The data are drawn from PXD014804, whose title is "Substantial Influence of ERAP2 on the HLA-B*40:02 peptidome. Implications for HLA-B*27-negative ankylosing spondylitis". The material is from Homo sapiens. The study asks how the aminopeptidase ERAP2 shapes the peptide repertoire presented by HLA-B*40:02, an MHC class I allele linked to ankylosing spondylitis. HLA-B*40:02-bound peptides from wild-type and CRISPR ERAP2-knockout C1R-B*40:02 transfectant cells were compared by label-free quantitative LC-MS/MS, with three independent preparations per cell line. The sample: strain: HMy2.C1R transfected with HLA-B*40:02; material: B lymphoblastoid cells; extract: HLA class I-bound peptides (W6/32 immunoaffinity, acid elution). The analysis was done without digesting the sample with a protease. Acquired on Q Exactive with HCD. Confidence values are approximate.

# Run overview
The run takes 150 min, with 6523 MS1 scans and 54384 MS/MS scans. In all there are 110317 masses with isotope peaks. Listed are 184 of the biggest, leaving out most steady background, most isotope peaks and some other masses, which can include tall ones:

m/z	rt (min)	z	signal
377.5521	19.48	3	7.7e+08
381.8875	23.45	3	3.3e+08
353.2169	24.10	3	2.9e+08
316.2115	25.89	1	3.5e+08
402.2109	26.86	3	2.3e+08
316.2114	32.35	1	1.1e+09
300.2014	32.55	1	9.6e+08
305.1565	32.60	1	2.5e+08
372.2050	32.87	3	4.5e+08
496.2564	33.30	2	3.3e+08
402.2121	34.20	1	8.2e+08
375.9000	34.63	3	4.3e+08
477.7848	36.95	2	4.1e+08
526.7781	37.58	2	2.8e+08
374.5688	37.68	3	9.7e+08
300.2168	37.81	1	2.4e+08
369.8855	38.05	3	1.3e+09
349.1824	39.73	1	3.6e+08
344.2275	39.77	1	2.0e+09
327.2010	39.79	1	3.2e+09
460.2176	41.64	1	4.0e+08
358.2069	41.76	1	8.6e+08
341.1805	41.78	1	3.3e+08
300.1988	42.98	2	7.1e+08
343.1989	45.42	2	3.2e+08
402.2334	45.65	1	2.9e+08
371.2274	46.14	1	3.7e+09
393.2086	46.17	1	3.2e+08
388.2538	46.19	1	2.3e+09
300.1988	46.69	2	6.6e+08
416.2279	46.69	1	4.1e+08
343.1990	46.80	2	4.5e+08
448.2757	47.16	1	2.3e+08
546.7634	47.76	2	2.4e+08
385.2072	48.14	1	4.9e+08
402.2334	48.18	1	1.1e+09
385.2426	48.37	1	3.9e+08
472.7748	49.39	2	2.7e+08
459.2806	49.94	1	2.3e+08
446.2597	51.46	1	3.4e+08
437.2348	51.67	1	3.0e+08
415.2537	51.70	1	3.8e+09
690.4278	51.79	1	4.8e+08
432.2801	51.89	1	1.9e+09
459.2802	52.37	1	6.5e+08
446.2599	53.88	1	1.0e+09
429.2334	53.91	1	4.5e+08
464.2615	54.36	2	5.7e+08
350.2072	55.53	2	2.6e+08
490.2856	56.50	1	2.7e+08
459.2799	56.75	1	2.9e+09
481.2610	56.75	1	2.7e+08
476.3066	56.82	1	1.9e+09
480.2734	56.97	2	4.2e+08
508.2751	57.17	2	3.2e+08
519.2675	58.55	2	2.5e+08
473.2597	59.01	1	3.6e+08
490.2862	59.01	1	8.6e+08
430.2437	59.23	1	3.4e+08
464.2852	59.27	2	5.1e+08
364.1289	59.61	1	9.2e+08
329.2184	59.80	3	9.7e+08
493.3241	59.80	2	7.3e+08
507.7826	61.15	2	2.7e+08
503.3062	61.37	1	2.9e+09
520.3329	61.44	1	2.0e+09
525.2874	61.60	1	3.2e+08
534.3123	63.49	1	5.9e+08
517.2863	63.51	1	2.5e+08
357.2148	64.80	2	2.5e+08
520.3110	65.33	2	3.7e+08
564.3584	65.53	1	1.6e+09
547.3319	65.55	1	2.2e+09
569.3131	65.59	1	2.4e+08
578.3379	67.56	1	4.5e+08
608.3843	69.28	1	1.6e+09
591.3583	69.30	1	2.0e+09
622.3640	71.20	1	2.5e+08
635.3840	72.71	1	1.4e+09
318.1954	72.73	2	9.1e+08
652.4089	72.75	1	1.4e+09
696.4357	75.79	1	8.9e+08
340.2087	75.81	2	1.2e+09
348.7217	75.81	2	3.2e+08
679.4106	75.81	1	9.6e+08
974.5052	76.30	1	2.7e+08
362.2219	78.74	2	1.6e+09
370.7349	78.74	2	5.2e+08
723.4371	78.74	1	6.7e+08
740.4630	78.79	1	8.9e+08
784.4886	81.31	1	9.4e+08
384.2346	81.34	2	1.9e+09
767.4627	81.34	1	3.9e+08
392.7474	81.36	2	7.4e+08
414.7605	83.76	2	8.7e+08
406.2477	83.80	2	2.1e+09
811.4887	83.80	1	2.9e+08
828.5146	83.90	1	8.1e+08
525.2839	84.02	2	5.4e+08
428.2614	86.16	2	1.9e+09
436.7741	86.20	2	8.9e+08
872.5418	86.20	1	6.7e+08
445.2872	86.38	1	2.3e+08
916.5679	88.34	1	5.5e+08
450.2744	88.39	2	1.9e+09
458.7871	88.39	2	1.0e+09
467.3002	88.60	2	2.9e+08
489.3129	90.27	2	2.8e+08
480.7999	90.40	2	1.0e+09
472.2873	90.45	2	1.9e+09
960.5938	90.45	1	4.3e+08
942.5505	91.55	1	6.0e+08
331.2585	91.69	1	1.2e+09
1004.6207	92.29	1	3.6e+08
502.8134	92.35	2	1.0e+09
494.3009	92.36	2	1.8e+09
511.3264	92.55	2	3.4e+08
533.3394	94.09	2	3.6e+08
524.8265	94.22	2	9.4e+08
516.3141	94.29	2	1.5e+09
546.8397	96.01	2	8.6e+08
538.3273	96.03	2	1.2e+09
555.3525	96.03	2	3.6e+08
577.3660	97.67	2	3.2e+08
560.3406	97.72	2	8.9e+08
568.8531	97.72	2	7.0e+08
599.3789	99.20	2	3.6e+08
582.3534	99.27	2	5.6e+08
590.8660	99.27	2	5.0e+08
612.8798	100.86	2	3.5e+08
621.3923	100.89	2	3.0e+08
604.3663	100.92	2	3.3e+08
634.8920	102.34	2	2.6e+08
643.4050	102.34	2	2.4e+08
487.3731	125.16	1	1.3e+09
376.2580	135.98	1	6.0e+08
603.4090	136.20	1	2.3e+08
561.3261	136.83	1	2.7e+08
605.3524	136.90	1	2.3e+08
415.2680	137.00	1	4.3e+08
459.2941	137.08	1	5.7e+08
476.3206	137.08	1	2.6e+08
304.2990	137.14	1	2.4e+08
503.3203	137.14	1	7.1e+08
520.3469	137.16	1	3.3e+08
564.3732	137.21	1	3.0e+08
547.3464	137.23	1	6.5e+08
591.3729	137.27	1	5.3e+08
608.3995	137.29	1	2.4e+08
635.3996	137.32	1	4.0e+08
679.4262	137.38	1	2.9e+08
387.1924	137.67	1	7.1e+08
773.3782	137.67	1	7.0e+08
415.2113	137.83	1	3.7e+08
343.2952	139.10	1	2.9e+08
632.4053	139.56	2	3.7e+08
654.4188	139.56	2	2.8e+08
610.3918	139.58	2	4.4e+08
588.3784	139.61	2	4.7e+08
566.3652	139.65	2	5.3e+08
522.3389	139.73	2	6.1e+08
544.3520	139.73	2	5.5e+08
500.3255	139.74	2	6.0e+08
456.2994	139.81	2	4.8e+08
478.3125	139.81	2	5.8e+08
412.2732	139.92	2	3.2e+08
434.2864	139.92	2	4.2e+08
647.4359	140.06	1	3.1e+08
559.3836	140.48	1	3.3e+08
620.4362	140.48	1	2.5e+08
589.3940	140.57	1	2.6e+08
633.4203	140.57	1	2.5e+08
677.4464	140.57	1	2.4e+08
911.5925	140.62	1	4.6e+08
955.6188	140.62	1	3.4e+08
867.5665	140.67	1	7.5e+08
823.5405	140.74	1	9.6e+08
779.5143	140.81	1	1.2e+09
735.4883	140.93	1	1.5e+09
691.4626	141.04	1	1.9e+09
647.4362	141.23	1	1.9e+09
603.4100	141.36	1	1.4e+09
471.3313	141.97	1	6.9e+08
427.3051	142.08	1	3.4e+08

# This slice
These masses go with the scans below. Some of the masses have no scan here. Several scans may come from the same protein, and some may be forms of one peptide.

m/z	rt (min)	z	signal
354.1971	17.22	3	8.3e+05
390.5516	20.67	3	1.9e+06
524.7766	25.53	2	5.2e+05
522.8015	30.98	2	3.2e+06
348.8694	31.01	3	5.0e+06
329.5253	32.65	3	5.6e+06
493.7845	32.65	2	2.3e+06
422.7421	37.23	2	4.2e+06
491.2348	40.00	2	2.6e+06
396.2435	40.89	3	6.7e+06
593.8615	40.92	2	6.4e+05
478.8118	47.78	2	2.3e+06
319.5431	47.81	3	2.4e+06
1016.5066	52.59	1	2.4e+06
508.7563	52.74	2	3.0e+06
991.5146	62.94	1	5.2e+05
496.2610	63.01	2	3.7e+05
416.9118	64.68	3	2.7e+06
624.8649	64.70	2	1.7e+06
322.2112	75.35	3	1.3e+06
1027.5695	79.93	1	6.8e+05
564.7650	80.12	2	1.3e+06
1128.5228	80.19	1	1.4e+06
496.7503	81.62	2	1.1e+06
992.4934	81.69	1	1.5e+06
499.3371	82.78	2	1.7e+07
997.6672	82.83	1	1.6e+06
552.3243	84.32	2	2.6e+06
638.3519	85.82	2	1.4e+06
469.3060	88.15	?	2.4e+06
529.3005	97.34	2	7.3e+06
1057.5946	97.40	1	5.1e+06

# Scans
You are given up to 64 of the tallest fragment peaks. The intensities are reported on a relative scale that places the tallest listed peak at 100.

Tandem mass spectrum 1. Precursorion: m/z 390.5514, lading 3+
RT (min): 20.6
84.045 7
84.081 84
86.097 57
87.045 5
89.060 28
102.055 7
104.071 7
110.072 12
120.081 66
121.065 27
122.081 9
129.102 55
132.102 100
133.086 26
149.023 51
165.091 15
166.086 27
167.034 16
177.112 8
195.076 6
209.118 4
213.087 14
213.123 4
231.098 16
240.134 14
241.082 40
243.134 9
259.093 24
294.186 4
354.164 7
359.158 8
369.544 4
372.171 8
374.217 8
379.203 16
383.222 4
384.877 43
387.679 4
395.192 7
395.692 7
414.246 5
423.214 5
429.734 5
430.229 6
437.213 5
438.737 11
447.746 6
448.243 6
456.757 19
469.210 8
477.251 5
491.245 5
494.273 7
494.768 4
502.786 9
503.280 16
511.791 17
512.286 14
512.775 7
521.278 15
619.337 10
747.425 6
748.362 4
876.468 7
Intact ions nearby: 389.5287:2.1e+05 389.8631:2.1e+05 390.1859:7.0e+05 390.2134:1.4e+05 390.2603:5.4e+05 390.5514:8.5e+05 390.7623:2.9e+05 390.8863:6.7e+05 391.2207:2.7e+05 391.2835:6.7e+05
Fragment annotation:
84.045  immonium E-H2O
84.081  immonium K-NH3
102.055  immonium E
110.072  immonium H
120.081  immonium F
121.065  b2-NH3^2
166.086  y1
240.134  b2-H2O
374.217  b6^2
384.877  prec-NH3^3
429.734  b7-H2O^2
430.229  b7-NH3^2
438.737  b7^2
447.746  y7-H2O^2
448.243  y7-NH3^2
456.757  y7^2
494.273  b8-NH3^2
502.786  b8^2
521.278  y8^2
747.425  b6
876.468  b7
Candidates:
1. KEHRPVEKF (confidence 0.99)
Protein: Mitotic spindle assembly checkpoint protein MAD2B (MAD2L2, Q9UI95)

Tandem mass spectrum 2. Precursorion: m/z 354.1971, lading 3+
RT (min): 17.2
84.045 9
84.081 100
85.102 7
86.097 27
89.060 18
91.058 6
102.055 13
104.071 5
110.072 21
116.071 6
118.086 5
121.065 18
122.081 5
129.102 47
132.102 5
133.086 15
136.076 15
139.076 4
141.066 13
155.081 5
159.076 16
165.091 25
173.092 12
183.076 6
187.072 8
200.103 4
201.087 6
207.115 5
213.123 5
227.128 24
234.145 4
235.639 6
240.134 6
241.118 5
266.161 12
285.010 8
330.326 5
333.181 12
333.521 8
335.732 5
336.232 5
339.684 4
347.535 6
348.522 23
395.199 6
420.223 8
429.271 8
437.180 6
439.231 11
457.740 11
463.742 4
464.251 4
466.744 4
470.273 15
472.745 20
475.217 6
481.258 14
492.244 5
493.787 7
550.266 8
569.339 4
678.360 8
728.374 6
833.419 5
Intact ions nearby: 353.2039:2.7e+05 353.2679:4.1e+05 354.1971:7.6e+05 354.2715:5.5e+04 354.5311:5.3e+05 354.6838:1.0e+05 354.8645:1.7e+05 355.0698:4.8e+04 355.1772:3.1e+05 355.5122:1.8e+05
Fragment annotation:
84.045  immonium E-H2O
84.081  immonium K-NH3
102.055  immonium E
110.072  immonium H
118.086  y1
121.065  b2-NH3^2
136.076  immonium Y
227.128  y4-NH3^2
235.639  y4^2
240.134  b2-H2O
241.118  b2-NH3
348.522  prec-NH3^3
420.223  b7-NH3^2
457.740  y8-H2O^2
463.742  b8-NH3^2
464.251  a4
466.744  y8^2
470.273  y4
475.217  b4-NH3
492.244  b4
569.339  y5
728.374  b6
Candidates:
1. KEAYVHKSV (confidence 0.99)
Protein: Protein mago nashi homolog 2 (MAGOHB, Q96A72) (or a close relative)

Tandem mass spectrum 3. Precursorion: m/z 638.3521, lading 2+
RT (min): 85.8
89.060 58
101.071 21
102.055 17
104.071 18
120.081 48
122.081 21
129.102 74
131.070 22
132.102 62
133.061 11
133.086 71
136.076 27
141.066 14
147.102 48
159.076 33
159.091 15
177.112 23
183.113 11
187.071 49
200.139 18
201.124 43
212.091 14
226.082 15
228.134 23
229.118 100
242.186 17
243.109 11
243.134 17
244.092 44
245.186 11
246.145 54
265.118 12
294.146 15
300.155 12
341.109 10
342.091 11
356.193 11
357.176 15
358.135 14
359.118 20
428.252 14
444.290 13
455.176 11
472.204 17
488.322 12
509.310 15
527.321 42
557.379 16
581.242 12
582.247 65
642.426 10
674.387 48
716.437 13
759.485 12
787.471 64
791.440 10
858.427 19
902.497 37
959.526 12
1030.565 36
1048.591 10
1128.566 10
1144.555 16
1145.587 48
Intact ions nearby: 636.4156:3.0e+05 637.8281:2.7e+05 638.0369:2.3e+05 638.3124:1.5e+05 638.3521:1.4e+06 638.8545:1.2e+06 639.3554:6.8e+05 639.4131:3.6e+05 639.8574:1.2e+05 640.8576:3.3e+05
Fragment annotation:
101.071  immonium Q
102.055  immonium E
120.081  immonium F
132.102  y1
159.076  a2
187.071  b2
228.134  y2-H2O
229.118  y2-NH3
246.145  y2
300.155  b3
356.193  y3-H2O
357.176  y3-NH3
358.135  internal DQN
428.252  b4
472.204  y4-NH3
488.322  internal LKVF
509.310  b5-H2O
527.321  b5
674.387  b6
787.471  b7
902.497  b8
959.526  y8-NH3
1030.565  b9
Candidates:
1. GELKVFIDQNL (confidence 0.99)
Protein: Transcription factor Dp-1 (TFDP1, Q14186)

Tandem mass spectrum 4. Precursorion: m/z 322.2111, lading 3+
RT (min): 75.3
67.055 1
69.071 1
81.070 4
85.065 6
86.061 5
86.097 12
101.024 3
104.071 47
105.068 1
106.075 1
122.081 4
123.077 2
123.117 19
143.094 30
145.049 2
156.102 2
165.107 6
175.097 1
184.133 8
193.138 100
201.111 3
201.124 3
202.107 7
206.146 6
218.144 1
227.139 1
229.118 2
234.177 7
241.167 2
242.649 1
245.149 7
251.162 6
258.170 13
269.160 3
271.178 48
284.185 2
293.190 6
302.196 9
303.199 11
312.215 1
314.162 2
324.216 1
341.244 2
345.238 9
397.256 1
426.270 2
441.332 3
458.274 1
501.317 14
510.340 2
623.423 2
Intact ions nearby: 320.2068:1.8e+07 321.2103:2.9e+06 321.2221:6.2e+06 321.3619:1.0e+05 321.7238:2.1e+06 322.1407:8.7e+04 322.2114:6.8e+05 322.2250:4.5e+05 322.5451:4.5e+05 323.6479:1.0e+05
Fragment annotation:
86.097  immonium L/I
201.124  a2
229.118  b2
269.160  y2
312.215  y5^2
397.256  y3
426.270  y7^2
510.340  y4
623.423  y5
Candidates:
1. LDILIKHL (confidence 0.35)
2. IDLLIKHL (confidence 0.35)
3. LDLLLKLH (confidence 0.20)
Protein: Rho GTPase-activating protein 42 (ARHGAP42, A6NI28) (or a close relative), if the peptide is right

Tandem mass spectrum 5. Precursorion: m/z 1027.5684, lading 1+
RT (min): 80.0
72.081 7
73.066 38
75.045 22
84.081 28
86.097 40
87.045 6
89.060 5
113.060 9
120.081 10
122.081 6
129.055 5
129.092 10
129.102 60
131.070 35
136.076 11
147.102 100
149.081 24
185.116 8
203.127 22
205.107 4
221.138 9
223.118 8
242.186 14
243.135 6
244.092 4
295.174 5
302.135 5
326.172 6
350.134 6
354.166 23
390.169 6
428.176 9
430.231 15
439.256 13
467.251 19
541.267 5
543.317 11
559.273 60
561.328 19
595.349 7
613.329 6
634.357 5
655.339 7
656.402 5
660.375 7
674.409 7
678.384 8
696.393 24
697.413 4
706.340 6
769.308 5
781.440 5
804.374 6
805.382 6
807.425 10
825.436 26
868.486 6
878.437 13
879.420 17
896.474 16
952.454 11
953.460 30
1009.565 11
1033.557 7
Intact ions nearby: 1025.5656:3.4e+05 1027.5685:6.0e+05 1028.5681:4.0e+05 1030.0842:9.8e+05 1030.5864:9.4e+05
Fragment annotation:
84.081  immonium K-NH3
86.097  immonium L/I
302.135  internal TEA
326.172  a3
354.166  b3
430.231  internal KTEA
439.256  a4
467.251  b4
543.317  y5-H2O
561.328  y5
595.349  b5
656.402  y6-H2O
674.409  y6
678.384  b6-H2O
696.393  b6
807.425  b7-H2O
825.436  b7
896.474  b8
1009.565  prec-H2O
Candidates:
1. (-17.03)-QELLKTEAL (confidence 0.99)
Protein: Death-associated protein kinase 3 (DAPK3, O43293)

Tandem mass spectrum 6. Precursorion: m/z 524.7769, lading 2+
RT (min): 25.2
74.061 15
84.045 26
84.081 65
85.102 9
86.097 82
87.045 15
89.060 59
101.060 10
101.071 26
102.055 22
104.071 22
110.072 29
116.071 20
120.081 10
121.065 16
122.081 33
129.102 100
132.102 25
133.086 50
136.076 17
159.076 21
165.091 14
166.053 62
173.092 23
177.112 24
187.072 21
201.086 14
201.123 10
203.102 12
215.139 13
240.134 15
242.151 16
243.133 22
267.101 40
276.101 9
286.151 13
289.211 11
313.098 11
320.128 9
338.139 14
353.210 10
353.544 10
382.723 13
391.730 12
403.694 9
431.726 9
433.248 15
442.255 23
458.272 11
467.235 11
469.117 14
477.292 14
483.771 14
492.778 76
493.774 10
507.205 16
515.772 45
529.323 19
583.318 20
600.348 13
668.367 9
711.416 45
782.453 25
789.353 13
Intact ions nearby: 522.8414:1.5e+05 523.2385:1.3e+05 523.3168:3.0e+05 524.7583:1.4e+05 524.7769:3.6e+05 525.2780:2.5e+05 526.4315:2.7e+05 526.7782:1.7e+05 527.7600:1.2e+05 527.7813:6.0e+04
Fragment annotation:
74.061  immonium T
84.045  immonium E-H2O
84.081  immonium K-NH3
86.097  immonium L/I
102.055  immonium E
166.053  y1
203.102  y2-CH4SO
267.101  y2
286.151  b2
320.128  y3-H2O
338.139  y3
382.723  b7-H2O^2
391.730  b7^2
433.248  b8-H2O^2
442.255  b8^2
492.778  prec-CH4SO^2
515.772  prec-H2O^2
583.318  b5
711.416  b6
782.453  b7
Candidates:
1. REPSLKATM(+15.99) (confidence 0.99)
Protein: Alpha-1,3/1,6-mannosyltransferase ALG2 (ALG2, Q9H553)

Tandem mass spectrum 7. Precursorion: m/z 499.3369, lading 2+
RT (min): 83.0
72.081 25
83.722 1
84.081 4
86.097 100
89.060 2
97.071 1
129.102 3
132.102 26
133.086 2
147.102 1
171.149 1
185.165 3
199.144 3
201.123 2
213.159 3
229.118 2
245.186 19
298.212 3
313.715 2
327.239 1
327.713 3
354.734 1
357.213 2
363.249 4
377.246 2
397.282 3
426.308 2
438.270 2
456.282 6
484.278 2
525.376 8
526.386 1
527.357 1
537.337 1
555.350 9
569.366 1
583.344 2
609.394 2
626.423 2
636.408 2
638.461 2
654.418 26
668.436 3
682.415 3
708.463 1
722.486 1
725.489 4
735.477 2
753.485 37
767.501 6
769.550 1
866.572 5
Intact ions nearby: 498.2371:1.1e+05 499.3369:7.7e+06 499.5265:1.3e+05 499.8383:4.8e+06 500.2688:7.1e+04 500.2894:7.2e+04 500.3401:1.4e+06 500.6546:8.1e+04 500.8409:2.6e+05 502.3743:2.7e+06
Fragment annotation:
72.081  immonium V
84.081  immonium K-NH3
86.097  immonium L/I
132.102  y1
171.149  internal VV-CO
185.165  internal VI-CO
199.144  internal VV
201.123  a2
213.159  internal VI
229.118  b2
245.186  y2
298.212  internal VVV
327.239  internal KVV
327.713  b6^2
357.213  b3
377.246  b7^2
397.282  internal VVVV
426.308  internal KVVV
438.270  b4-H2O
456.282  b4
527.357  a5
537.337  b5-H2O
555.350  b5
626.423  a6
636.408  b6-H2O
654.418  b6
725.489  a7
735.477  b7-H2O
753.485  b7
769.550  y7
866.572  b8
Candidates:
1. VEKVVVVIL (confidence 0.99)
Protein: Mitotic spindle assembly checkpoint protein MAD2B (MAD2L2, Q9UI95)

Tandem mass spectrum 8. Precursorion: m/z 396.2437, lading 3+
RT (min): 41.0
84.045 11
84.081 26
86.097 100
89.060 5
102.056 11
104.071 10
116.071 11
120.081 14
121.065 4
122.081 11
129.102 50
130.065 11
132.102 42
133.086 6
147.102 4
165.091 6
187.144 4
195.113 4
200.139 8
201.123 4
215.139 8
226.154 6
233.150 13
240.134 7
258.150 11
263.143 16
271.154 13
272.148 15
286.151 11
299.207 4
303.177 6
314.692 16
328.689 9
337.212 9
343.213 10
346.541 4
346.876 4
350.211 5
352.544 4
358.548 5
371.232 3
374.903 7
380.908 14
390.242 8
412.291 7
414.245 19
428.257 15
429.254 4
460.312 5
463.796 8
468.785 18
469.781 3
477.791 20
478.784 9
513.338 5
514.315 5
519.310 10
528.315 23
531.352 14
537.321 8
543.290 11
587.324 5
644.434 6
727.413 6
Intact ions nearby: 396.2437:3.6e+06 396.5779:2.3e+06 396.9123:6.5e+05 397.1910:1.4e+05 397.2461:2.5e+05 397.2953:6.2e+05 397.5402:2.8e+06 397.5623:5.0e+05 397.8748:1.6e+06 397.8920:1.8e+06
Fragment annotation:
84.045  immonium E-H2O
84.081  immonium K-NH3
86.097  immonium L/I
102.056  immonium E
132.102  y1
200.139  internal AK
201.123  internal VT
215.139  y2-H2O
233.150  y2
263.143  b4-H2O^2
272.148  b4^2
286.151  b2
299.207  internal AKV
328.689  b5^2
371.232  internal KEL
390.242  prec-H2O^3
412.291  internal LAKV
414.245  b3
428.257  b7^2
460.312  y4
468.785  b8-H2O^2
477.791  b8^2
513.338  y5-H2O
519.310  b9-H2O^2
528.315  b9^2
531.352  y5
543.290  b4
644.434  y6
727.413  b6
Candidates:
1. REKELAKVTI (confidence 0.99)
Protein: Huntingtin-interacting protein K (HYPK, Q9NX55)

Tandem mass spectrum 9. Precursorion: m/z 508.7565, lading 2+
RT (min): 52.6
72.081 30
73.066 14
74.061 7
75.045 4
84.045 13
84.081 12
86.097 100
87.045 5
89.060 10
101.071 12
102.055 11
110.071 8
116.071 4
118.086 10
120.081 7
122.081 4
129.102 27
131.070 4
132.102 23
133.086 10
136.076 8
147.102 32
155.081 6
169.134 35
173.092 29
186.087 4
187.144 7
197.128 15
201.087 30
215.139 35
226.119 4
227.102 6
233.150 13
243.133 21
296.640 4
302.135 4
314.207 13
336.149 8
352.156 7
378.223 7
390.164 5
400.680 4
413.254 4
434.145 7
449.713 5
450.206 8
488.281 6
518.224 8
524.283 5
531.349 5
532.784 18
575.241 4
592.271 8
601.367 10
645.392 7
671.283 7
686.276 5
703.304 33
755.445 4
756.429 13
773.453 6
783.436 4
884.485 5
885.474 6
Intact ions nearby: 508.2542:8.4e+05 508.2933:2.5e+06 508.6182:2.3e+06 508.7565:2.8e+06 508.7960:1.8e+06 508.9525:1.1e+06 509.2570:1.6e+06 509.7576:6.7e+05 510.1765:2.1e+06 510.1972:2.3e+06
Fragment annotation:
72.081  immonium V
84.045  immonium E-H2O
101.071  immonium Q
102.055  immonium E
118.086  y1
136.076  immonium Y
227.102  b2
314.207  y3
390.164  b3
518.224  b4
575.241  b5
686.276  b6-NH3
703.304  b6
Candidates:
1. PEYQGQPVV (confidence 0.98)
Protein: E3 ubiquitin-protein ligase Hakai (CBLL1, Q75N03)

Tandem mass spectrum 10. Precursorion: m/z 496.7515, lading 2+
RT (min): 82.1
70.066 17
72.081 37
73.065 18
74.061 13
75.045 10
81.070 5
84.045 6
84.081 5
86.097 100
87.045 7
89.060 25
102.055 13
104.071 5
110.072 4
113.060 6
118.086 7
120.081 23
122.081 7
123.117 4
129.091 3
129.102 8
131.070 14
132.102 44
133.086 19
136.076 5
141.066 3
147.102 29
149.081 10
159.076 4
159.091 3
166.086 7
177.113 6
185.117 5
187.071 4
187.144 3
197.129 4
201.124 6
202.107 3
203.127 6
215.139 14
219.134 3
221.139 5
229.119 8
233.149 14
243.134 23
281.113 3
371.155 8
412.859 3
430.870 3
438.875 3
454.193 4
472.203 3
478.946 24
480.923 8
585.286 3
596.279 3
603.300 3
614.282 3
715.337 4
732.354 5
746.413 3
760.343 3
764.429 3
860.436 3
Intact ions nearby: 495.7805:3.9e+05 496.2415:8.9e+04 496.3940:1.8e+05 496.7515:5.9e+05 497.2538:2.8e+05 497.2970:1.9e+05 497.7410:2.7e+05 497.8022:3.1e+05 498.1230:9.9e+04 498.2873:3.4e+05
Fragment annotation:
70.066  immonium P
74.061  immonium T
84.045  immonium E-H2O
86.097  immonium L/I
102.055  immonium E
120.081  immonium F
132.102  y1
215.139  a2
233.149  y2
243.134  b2
371.155  internal PSGE
472.203  internal PSGET
585.286  y6-H2O
603.300  y6
732.354  y7-H2O
760.343  b7
Candidates:
1. LEFPSGETI (confidence 0.95)
Protein: SEC23-interacting protein (SEC23IP, Q9Y6Y8)

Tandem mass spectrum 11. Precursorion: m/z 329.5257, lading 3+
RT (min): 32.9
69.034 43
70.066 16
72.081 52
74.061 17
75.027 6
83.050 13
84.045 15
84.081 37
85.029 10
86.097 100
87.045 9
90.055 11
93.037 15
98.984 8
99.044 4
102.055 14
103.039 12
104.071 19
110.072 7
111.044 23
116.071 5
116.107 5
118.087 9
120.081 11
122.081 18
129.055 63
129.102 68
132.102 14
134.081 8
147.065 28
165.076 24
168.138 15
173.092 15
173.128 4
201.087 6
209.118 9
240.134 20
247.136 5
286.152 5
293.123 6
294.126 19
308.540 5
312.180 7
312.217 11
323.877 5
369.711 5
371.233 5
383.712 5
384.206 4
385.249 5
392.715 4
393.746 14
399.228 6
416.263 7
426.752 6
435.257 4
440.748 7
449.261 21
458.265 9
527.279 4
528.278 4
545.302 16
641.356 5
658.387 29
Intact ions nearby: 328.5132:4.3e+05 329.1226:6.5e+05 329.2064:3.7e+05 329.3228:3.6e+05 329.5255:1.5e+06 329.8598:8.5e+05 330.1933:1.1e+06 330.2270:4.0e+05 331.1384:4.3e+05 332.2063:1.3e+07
Fragment annotation:
84.045  immonium E-H2O
84.081  immonium K-NH3
86.097  immonium L/I
102.055  immonium E
132.102  y1
173.092  a2
201.087  b2
393.746  y6^2
416.263  y3
449.261  y7-H2O^2
458.265  y7^2
528.278  y4-NH3
545.302  y4
641.356  y5-NH3
658.387  y5
Candidates:
1. AEKLERQL (confidence 0.99)
Protein: Ribosome biogenesis protein NOP53 (NOP53, Q9NZM5)

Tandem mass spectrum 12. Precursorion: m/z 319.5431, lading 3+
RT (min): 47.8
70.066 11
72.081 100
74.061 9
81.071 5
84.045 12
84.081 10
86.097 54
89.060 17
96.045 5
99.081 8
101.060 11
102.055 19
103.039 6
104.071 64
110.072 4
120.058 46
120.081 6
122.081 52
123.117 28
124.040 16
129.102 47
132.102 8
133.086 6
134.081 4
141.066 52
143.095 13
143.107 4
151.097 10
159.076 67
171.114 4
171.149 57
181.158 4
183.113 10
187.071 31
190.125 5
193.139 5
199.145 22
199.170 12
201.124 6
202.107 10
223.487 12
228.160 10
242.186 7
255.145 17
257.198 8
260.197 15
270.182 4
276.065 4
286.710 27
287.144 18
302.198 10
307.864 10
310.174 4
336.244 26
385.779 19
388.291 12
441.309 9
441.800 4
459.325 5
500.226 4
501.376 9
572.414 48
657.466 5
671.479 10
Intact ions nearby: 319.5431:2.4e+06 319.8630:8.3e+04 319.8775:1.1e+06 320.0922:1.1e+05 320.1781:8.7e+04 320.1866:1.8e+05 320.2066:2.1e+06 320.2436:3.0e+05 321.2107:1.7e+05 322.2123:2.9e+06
Fragment annotation:
72.081  immonium V
84.045  immonium E-H2O
84.081  immonium K-NH3
86.097  immonium L/I
102.055  immonium E
132.102  y1
159.076  a2
187.071  b2
242.186  y2-H2O
260.197  y2
270.182  internal VVA
286.710  y5^2
336.244  y6^2
385.779  y7^2
388.291  y3
501.376  y4
572.414  y5
671.479  y6
Candidates:
1. GEVVALKKI (confidence 0.90)
2. GEVVAIKKI (confidence 0.10)
These differ only by I and L, which have the same mass.
Protein: Cyclin-dependent kinase 2 (CDK2, P24941) (or a close relative)

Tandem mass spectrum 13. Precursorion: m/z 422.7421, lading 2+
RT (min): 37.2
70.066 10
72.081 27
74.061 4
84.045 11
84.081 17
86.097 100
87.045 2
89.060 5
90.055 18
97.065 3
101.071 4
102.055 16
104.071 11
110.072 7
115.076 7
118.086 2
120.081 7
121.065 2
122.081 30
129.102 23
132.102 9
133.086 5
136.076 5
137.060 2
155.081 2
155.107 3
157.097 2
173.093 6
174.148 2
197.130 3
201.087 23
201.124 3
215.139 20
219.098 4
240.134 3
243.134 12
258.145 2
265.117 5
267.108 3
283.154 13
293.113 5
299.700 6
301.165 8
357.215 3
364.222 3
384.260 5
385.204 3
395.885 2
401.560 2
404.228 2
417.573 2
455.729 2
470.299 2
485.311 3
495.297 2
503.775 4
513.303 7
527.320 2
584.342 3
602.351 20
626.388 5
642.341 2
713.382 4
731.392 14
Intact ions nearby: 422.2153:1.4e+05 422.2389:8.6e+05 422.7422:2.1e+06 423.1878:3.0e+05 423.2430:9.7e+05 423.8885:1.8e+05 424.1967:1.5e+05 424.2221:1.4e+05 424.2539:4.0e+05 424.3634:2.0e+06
Fragment annotation:
72.081  immonium V
84.045  immonium E-H2O
84.081  immonium K-NH3
86.097  immonium L/I
90.055  y1
102.055  immonium E
129.102  internal VG-CO
157.097  internal VG
201.087  y2-H2O
215.139  a2
219.098  y2
240.134  internal EK-H2O
243.134  b2
258.145  internal EK
357.215  internal EKV
384.260  internal KVGV
470.299  b4
527.320  b5
584.342  y6-H2O
602.351  y6
626.388  b6
713.382  y7-H2O
731.392  y7
Candidates:
1. LEKVGVEA (confidence 0.99)
Protein: Small ribosomal subunit protein uS12 (RPS23, P62266)

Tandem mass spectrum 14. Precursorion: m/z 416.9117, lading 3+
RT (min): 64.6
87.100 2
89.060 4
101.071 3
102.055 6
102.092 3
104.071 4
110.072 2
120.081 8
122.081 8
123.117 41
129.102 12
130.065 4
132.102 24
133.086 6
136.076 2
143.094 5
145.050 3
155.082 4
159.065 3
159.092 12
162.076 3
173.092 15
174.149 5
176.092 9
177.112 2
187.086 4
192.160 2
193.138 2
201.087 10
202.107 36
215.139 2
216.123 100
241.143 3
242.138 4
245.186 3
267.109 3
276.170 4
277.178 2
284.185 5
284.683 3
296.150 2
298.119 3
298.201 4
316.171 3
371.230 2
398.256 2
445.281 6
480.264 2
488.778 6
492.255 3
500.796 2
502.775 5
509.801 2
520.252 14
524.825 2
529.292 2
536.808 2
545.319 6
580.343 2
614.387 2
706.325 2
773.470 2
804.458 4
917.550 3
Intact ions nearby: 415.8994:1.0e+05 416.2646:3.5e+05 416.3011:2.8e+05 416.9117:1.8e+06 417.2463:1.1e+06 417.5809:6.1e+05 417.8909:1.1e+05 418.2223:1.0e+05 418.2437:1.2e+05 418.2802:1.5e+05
Fragment annotation:
102.055  immonium E
120.081  immonium F
132.102  y1
173.092  a2
201.087  b2
245.186  y2
502.775  b9^2
524.825  y9^2
580.343  y10-H2O^2
Candidates:
1. AEFKASKEILL (confidence 0.90)
Protein: Abnormal spindle-like microcephaly-associated protein (ASPM, Q8IZT6)

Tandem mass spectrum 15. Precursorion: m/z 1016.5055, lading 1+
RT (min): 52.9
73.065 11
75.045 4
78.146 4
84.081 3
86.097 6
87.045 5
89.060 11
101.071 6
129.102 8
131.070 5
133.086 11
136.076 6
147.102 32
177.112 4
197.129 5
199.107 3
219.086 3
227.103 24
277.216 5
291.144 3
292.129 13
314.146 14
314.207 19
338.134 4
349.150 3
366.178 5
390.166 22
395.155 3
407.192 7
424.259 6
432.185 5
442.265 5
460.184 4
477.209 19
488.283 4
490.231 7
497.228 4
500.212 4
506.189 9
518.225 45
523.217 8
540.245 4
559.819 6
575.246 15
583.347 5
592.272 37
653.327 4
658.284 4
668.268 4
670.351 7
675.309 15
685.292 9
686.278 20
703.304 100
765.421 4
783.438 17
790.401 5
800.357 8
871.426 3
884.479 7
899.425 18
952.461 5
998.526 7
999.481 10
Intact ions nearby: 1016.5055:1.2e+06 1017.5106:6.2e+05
The same neutral mass as scan 9, at another charge and at about the same time. Recurring here: that scan's b2, b3, b4, b5, b6 and y3.
Fragment annotation:
101.071  immonium Q
136.076  immonium Y
197.129  internal PV
199.107  a2
227.103  b2
292.129  internal YQ
314.146  internal QGQ
314.207  y3
349.150  internal YQG
390.166  b3
424.259  y4-H2O
442.265  y4
477.209  internal YQGQ
490.231  a4
500.212  b4-H2O
518.225  b4
575.246  b5
675.309  a6
685.292  b6-H2O
686.278  b6-NH3
703.304  b6
790.401  y7
800.357  b7
871.426  a8
899.425  b8
999.481  prec-NH3
Candidates:
1. PEYQGQPVV (confidence 0.99)
Protein: E3 ubiquitin-protein ligase Hakai (CBLL1, Q75N03)

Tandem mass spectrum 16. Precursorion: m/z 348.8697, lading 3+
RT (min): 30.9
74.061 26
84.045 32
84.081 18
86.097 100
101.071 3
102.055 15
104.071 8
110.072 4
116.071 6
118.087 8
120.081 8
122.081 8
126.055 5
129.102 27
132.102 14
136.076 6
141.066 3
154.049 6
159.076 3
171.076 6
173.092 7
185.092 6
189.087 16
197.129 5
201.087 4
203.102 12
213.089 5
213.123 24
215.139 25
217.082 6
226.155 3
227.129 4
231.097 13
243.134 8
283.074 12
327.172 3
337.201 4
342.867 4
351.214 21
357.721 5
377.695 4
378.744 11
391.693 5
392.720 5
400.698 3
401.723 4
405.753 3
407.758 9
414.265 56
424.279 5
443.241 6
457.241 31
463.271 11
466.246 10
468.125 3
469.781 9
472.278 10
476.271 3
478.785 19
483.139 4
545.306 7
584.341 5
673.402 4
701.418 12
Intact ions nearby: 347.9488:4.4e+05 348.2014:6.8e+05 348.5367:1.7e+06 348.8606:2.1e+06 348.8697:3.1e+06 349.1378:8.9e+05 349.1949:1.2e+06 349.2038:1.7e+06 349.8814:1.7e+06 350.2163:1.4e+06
Fragment annotation:
74.061  a1
84.045  immonium E-H2O
84.081  immonium K-NH3
86.097  immonium L/I
102.055  immonium E
118.087  y1
203.102  a2
213.089  b2-H2O
231.097  b2
342.867  prec-H2O^3
351.214  y6^2
407.758  y7^2
463.271  y8-H2O^2
472.278  y8^2
476.271  y4
584.341  internal PKKTE
701.418  y6
Candidates:
1. TELPKKTEV (confidence 0.99)
Protein: Chromodomain-helicase-DNA-binding protein 1-like (CHD1L, Q86WJ1)

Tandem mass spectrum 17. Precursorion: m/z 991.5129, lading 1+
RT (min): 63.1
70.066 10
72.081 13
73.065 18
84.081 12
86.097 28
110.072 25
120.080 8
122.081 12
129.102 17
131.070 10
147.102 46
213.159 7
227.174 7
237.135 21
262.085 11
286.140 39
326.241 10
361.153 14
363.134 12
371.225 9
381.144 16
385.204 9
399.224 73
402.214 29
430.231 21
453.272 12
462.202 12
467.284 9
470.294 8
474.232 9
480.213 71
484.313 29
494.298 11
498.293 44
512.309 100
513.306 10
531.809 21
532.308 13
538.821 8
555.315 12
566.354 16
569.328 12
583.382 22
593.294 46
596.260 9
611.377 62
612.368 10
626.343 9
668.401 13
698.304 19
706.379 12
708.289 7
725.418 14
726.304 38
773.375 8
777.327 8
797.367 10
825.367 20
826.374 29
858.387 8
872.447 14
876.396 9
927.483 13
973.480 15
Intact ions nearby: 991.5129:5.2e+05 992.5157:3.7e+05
Fragment annotation:
72.081  immonium V
86.097  immonium L/I
213.159  internal VI
227.174  internal IL
262.085  internal GGM(+15.99)
286.140  b3
326.241  internal VIL
361.153  internal VGGM(+15.99)
363.134  y4-H2O
381.144  y4
399.224  b4
462.202  y5-H2O
480.213  y5
484.313  a5
494.298  b5-H2O
512.309  b5
583.382  a6
593.294  y6
611.377  b6
668.401  b7
706.379  y7
725.418  b8
872.447  b9
Candidates:
1. GEVILVGGM(+15.99)T (confidence 0.99)
Protein: Stress-70 protein, mitochondrial (HSPA9, P38646)

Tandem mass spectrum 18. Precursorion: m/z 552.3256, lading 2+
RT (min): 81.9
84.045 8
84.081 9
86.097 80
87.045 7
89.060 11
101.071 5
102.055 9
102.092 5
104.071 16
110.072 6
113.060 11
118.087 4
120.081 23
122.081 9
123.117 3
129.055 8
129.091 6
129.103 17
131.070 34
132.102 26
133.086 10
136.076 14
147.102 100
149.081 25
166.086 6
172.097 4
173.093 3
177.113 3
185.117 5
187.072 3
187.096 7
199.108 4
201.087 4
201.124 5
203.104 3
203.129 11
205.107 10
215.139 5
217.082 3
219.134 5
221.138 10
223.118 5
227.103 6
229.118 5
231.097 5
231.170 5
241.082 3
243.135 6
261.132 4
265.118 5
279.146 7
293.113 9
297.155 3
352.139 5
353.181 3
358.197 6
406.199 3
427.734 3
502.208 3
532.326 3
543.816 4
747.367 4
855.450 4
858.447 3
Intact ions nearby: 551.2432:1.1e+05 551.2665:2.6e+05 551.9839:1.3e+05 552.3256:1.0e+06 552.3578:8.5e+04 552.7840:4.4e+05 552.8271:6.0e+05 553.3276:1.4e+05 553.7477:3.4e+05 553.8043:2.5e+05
Fragment annotation: no assignments
Candidates: no confident match

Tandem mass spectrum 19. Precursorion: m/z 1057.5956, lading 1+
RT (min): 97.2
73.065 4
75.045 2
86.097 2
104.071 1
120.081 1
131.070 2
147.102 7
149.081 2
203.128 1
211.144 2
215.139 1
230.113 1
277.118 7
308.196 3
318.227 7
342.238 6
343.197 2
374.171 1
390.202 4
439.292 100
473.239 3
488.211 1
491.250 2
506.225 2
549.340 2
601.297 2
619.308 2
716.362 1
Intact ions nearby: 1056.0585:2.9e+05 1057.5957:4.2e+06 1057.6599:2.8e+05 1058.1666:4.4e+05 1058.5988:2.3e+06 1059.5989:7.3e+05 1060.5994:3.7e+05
Fragment annotation:
86.097  immonium L/I
120.081  immonium F
211.144  internal PL
215.139  internal IT
230.113  internal TQ
277.118  b2
308.196  internal PPL
342.238  y3
343.197  internal ITQ
390.202  b3
439.292  y4
473.239  b4-H2O
491.250  b4
601.297  b5-H2O
619.308  b5
716.362  b6
Candidates:
1. FEITQPPLL (confidence 0.99)
Protein: Mitotic spindle assembly checkpoint protein MAD2B (MAD2L2, Q9UI95)

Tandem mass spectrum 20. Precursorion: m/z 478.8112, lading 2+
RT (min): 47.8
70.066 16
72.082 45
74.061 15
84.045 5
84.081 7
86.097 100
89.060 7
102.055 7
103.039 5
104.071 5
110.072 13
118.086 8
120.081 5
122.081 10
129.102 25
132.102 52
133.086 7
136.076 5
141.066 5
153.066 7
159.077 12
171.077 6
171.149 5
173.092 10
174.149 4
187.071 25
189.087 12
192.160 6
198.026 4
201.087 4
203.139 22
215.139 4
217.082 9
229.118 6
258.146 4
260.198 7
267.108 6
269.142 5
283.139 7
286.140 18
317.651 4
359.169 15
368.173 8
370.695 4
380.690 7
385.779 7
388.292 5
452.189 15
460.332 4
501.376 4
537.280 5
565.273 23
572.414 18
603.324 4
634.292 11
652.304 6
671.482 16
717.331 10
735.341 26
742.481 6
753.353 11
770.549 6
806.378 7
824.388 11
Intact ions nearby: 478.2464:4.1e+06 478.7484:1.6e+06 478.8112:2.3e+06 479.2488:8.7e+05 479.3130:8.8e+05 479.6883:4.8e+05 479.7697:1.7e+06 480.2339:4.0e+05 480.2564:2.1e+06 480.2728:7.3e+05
Same neutral mass as scan 12, at another charge and at about the same time. Recurring here: scan 12's b2, y1, y2, y3, y4, y5, y6 and y7^2.
Fragment annotation:
72.082  immonium V
84.045  immonium E-H2O
84.081  immonium K-NH3
86.097  immonium L/I
102.055  immonium E
132.102  y1
159.077  a2
187.071  b2
229.118  internal EV
258.146  a3
260.198  y2
286.140  b3
385.779  y7^2
388.292  y3
501.376  y4
572.414  y5
671.482  y6
770.549  y7
Candidates:
1. GEVVALKKI (confidence 0.90)
2. GEVVAIKKI (confidence 0.10)
These differ only by I and L, which have the same mass.
Protein: Cyclin-dependent kinase 2 (CDK2, P24941) (or a close relative)

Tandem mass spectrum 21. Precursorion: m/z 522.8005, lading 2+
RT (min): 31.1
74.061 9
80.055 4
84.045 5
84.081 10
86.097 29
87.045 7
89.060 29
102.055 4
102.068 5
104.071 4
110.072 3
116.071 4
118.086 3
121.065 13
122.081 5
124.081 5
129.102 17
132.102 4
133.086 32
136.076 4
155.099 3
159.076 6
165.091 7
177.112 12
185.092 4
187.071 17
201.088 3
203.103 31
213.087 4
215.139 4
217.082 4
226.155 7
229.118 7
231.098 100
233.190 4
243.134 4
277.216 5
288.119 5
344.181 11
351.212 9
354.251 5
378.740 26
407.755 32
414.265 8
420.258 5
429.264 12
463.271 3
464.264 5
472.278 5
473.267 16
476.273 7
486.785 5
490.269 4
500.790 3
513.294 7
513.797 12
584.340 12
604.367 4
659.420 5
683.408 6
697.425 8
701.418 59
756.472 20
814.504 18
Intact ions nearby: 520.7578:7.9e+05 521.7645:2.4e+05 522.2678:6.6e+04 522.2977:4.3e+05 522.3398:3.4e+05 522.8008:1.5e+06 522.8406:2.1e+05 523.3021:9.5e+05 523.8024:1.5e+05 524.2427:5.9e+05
Same neutral mass as scan 16, in a different charge state and at about the same time. Shared peaks include scan 16's b2, y1, y4, y6, y6^2, y7^2 and y8^2.
Fragment annotation:
74.061  a1
84.045  immonium E-H2O
84.081  immonium K-NH3
86.097  immonium L/I
102.055  immonium E
118.086  y1
203.103  a2
213.087  b2-H2O
215.139  internal EL-CO
226.155  internal PK
229.118  y2-H2O
231.098  b2
243.134  internal EL
344.181  b3
351.212  y6^2
354.251  internal PKK
407.755  y7^2
463.271  y8-H2O^2
464.264  b8^2
472.278  y8^2
476.273  y4
513.797  prec-H2O^2
584.340  internal PKKTE
604.367  y5
683.408  y6-H2O
697.425  b6
701.418  y6
814.504  y7
Candidates:
1. TELPKKTEV (confidence 0.99)
Protein: Chromodomain-helicase-DNA-binding protein 1-like (CHD1L, Q86WJ1)

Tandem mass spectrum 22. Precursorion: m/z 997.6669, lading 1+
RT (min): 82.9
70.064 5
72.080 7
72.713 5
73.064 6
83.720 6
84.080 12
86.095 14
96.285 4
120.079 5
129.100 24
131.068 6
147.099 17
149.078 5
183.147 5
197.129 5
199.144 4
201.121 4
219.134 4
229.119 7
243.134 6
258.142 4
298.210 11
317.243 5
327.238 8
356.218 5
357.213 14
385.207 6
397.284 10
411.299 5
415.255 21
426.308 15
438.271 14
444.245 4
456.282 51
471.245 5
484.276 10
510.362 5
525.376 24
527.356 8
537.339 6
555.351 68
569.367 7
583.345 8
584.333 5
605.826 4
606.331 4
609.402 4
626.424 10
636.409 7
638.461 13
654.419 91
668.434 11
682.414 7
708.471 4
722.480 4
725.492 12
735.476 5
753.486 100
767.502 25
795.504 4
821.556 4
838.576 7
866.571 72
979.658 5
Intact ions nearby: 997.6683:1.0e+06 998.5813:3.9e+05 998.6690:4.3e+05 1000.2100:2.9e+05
Same neutral mass as scan 7, in a different charge state and at about the same time. Recurring here: that scan's b2, b3, b4, b5, b6, b7 and b8.
Fragment annotation:
72.080  immonium V
84.080  immonium K-NH3
86.095  immonium L/I
199.144  internal VV
201.121  a2
229.119  b2
327.238  internal KVV
357.213  b3
397.284  internal VVVV
411.299  internal VVVI
426.308  internal KVVV
438.271  b4-H2O
456.282  b4
527.356  a5
537.339  b5-H2O
555.351  b5
626.424  a6
636.409  b6-H2O
654.419  b6
725.492  a7
735.476  b7-H2O
753.486  b7
838.576  a8
866.571  b8
979.658  prec-H2O
Candidates:
1. VEKVVVVIL (confidence 0.99)
Protein: Mitotic spindle assembly checkpoint protein MAD2B (MAD2L2, Q9UI95)

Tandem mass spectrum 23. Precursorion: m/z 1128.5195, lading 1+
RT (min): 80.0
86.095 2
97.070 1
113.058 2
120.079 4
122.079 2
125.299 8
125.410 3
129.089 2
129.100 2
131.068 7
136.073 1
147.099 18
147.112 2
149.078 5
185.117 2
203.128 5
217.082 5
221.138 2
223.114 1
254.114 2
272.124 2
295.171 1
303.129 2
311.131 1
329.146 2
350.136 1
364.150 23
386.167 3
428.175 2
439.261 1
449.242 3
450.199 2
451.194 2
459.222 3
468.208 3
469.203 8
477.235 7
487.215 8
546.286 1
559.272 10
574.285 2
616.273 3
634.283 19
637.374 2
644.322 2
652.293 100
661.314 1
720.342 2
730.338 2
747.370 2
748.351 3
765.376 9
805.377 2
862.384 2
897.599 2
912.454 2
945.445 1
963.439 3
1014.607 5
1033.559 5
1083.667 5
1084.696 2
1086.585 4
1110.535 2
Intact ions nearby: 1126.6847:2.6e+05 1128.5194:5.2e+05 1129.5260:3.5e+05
Fragment annotation:
86.095  immonium L/I
120.079  immonium F
217.082  b2
254.114  internal PSS-H2O
272.124  internal PSS
303.129  internal SGGT
329.146  internal PSSG
364.150  b3
386.167  internal PSSGG
449.242  a4
450.199  y5-H2O
468.208  y5
477.235  b4
487.215  internal PSSGGT
574.285  b5
634.283  y7-H2O
652.293  y7
661.314  b6
730.338  b7-H2O
747.370  y8-H2O
748.351  b7
765.376  y8
805.377  b8
862.384  b9
912.454  y9
963.439  b10
Candidates:
1. SEFLPSSGGTF (confidence 0.99)
Protein: Protein transport protein Sec31A (SEC31A, O94979)

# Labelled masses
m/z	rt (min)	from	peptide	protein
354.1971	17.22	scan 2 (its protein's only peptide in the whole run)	KEAYVHKSV	MAGOHB (or a close relative) (rests on one peptide)
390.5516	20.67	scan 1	KEHRPVEKF	MAD2L2
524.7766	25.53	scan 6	REPSLKATM(+15.99)	ALG2
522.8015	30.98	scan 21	TELPKKTEV	CHD1L
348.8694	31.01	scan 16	TELPKKTEV	CHD1L
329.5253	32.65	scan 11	AEKLERQL	NOP53
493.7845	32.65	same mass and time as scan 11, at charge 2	AEKLERQL	NOP53
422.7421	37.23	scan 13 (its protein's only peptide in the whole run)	LEKVGVEA	RPS23 (rests on one peptide)
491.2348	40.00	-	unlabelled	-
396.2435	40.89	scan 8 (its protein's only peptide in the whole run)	REKELAKVTI	HYPK (rests on one peptide)
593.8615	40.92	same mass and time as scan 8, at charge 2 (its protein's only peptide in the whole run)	REKELAKVTI	HYPK (rests on one peptide)
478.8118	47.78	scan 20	GEVVALKKI	CDK2 (or a close relative)
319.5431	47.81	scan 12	GEVVALKKI	CDK2 (or a close relative)
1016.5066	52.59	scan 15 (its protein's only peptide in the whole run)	PEYQGQPVV	CBLL1 (rests on one peptide)
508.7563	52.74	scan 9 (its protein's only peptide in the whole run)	PEYQGQPVV	CBLL1 (rests on one peptide)
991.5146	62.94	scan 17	GEVILVGGM(+15.99)T	HSPA9
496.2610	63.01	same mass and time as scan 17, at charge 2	GEVILVGGM(+15.99)T	HSPA9
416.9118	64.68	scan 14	AEFKASKEILL	ASPM
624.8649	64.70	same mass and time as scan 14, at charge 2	AEFKASKEILL	ASPM
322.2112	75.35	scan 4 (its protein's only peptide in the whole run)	LDILIKHL (only a guess)	ARHGAP42 (or a close relative), if the peptide is right (rests on one peptide)
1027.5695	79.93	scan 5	(-17.03)-QELLKTEAL	DAPK3
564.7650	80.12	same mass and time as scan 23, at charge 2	SEFLPSSGGTF	SEC31A
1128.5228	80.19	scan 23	SEFLPSSGGTF	SEC31A
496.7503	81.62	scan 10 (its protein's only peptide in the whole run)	LEFPSGETI	SEC23IP (rests on one peptide)
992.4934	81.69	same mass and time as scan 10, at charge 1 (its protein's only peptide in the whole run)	LEFPSGETI	SEC23IP (rests on one peptide)
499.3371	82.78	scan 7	VEKVVVVIL	MAD2L2
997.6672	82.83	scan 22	VEKVVVVIL	MAD2L2
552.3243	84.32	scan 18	unlabelled	-
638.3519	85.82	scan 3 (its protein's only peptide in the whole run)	GELKVFIDQNL	TFDP1 (rests on one peptide)
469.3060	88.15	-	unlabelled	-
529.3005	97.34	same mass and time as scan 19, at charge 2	FEITQPPLL	MAD2L2
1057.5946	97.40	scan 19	FEITQPPLL	MAD2L2

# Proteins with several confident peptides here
- Scans 1, 7, 19 and 22: 3 peptides of Mitotic spindle assembly checkpoint protein MAD2B (MAD2L2, Q9UI95). These scans cover residues 80-88, 90-98 and 100-108 of its 211 residues.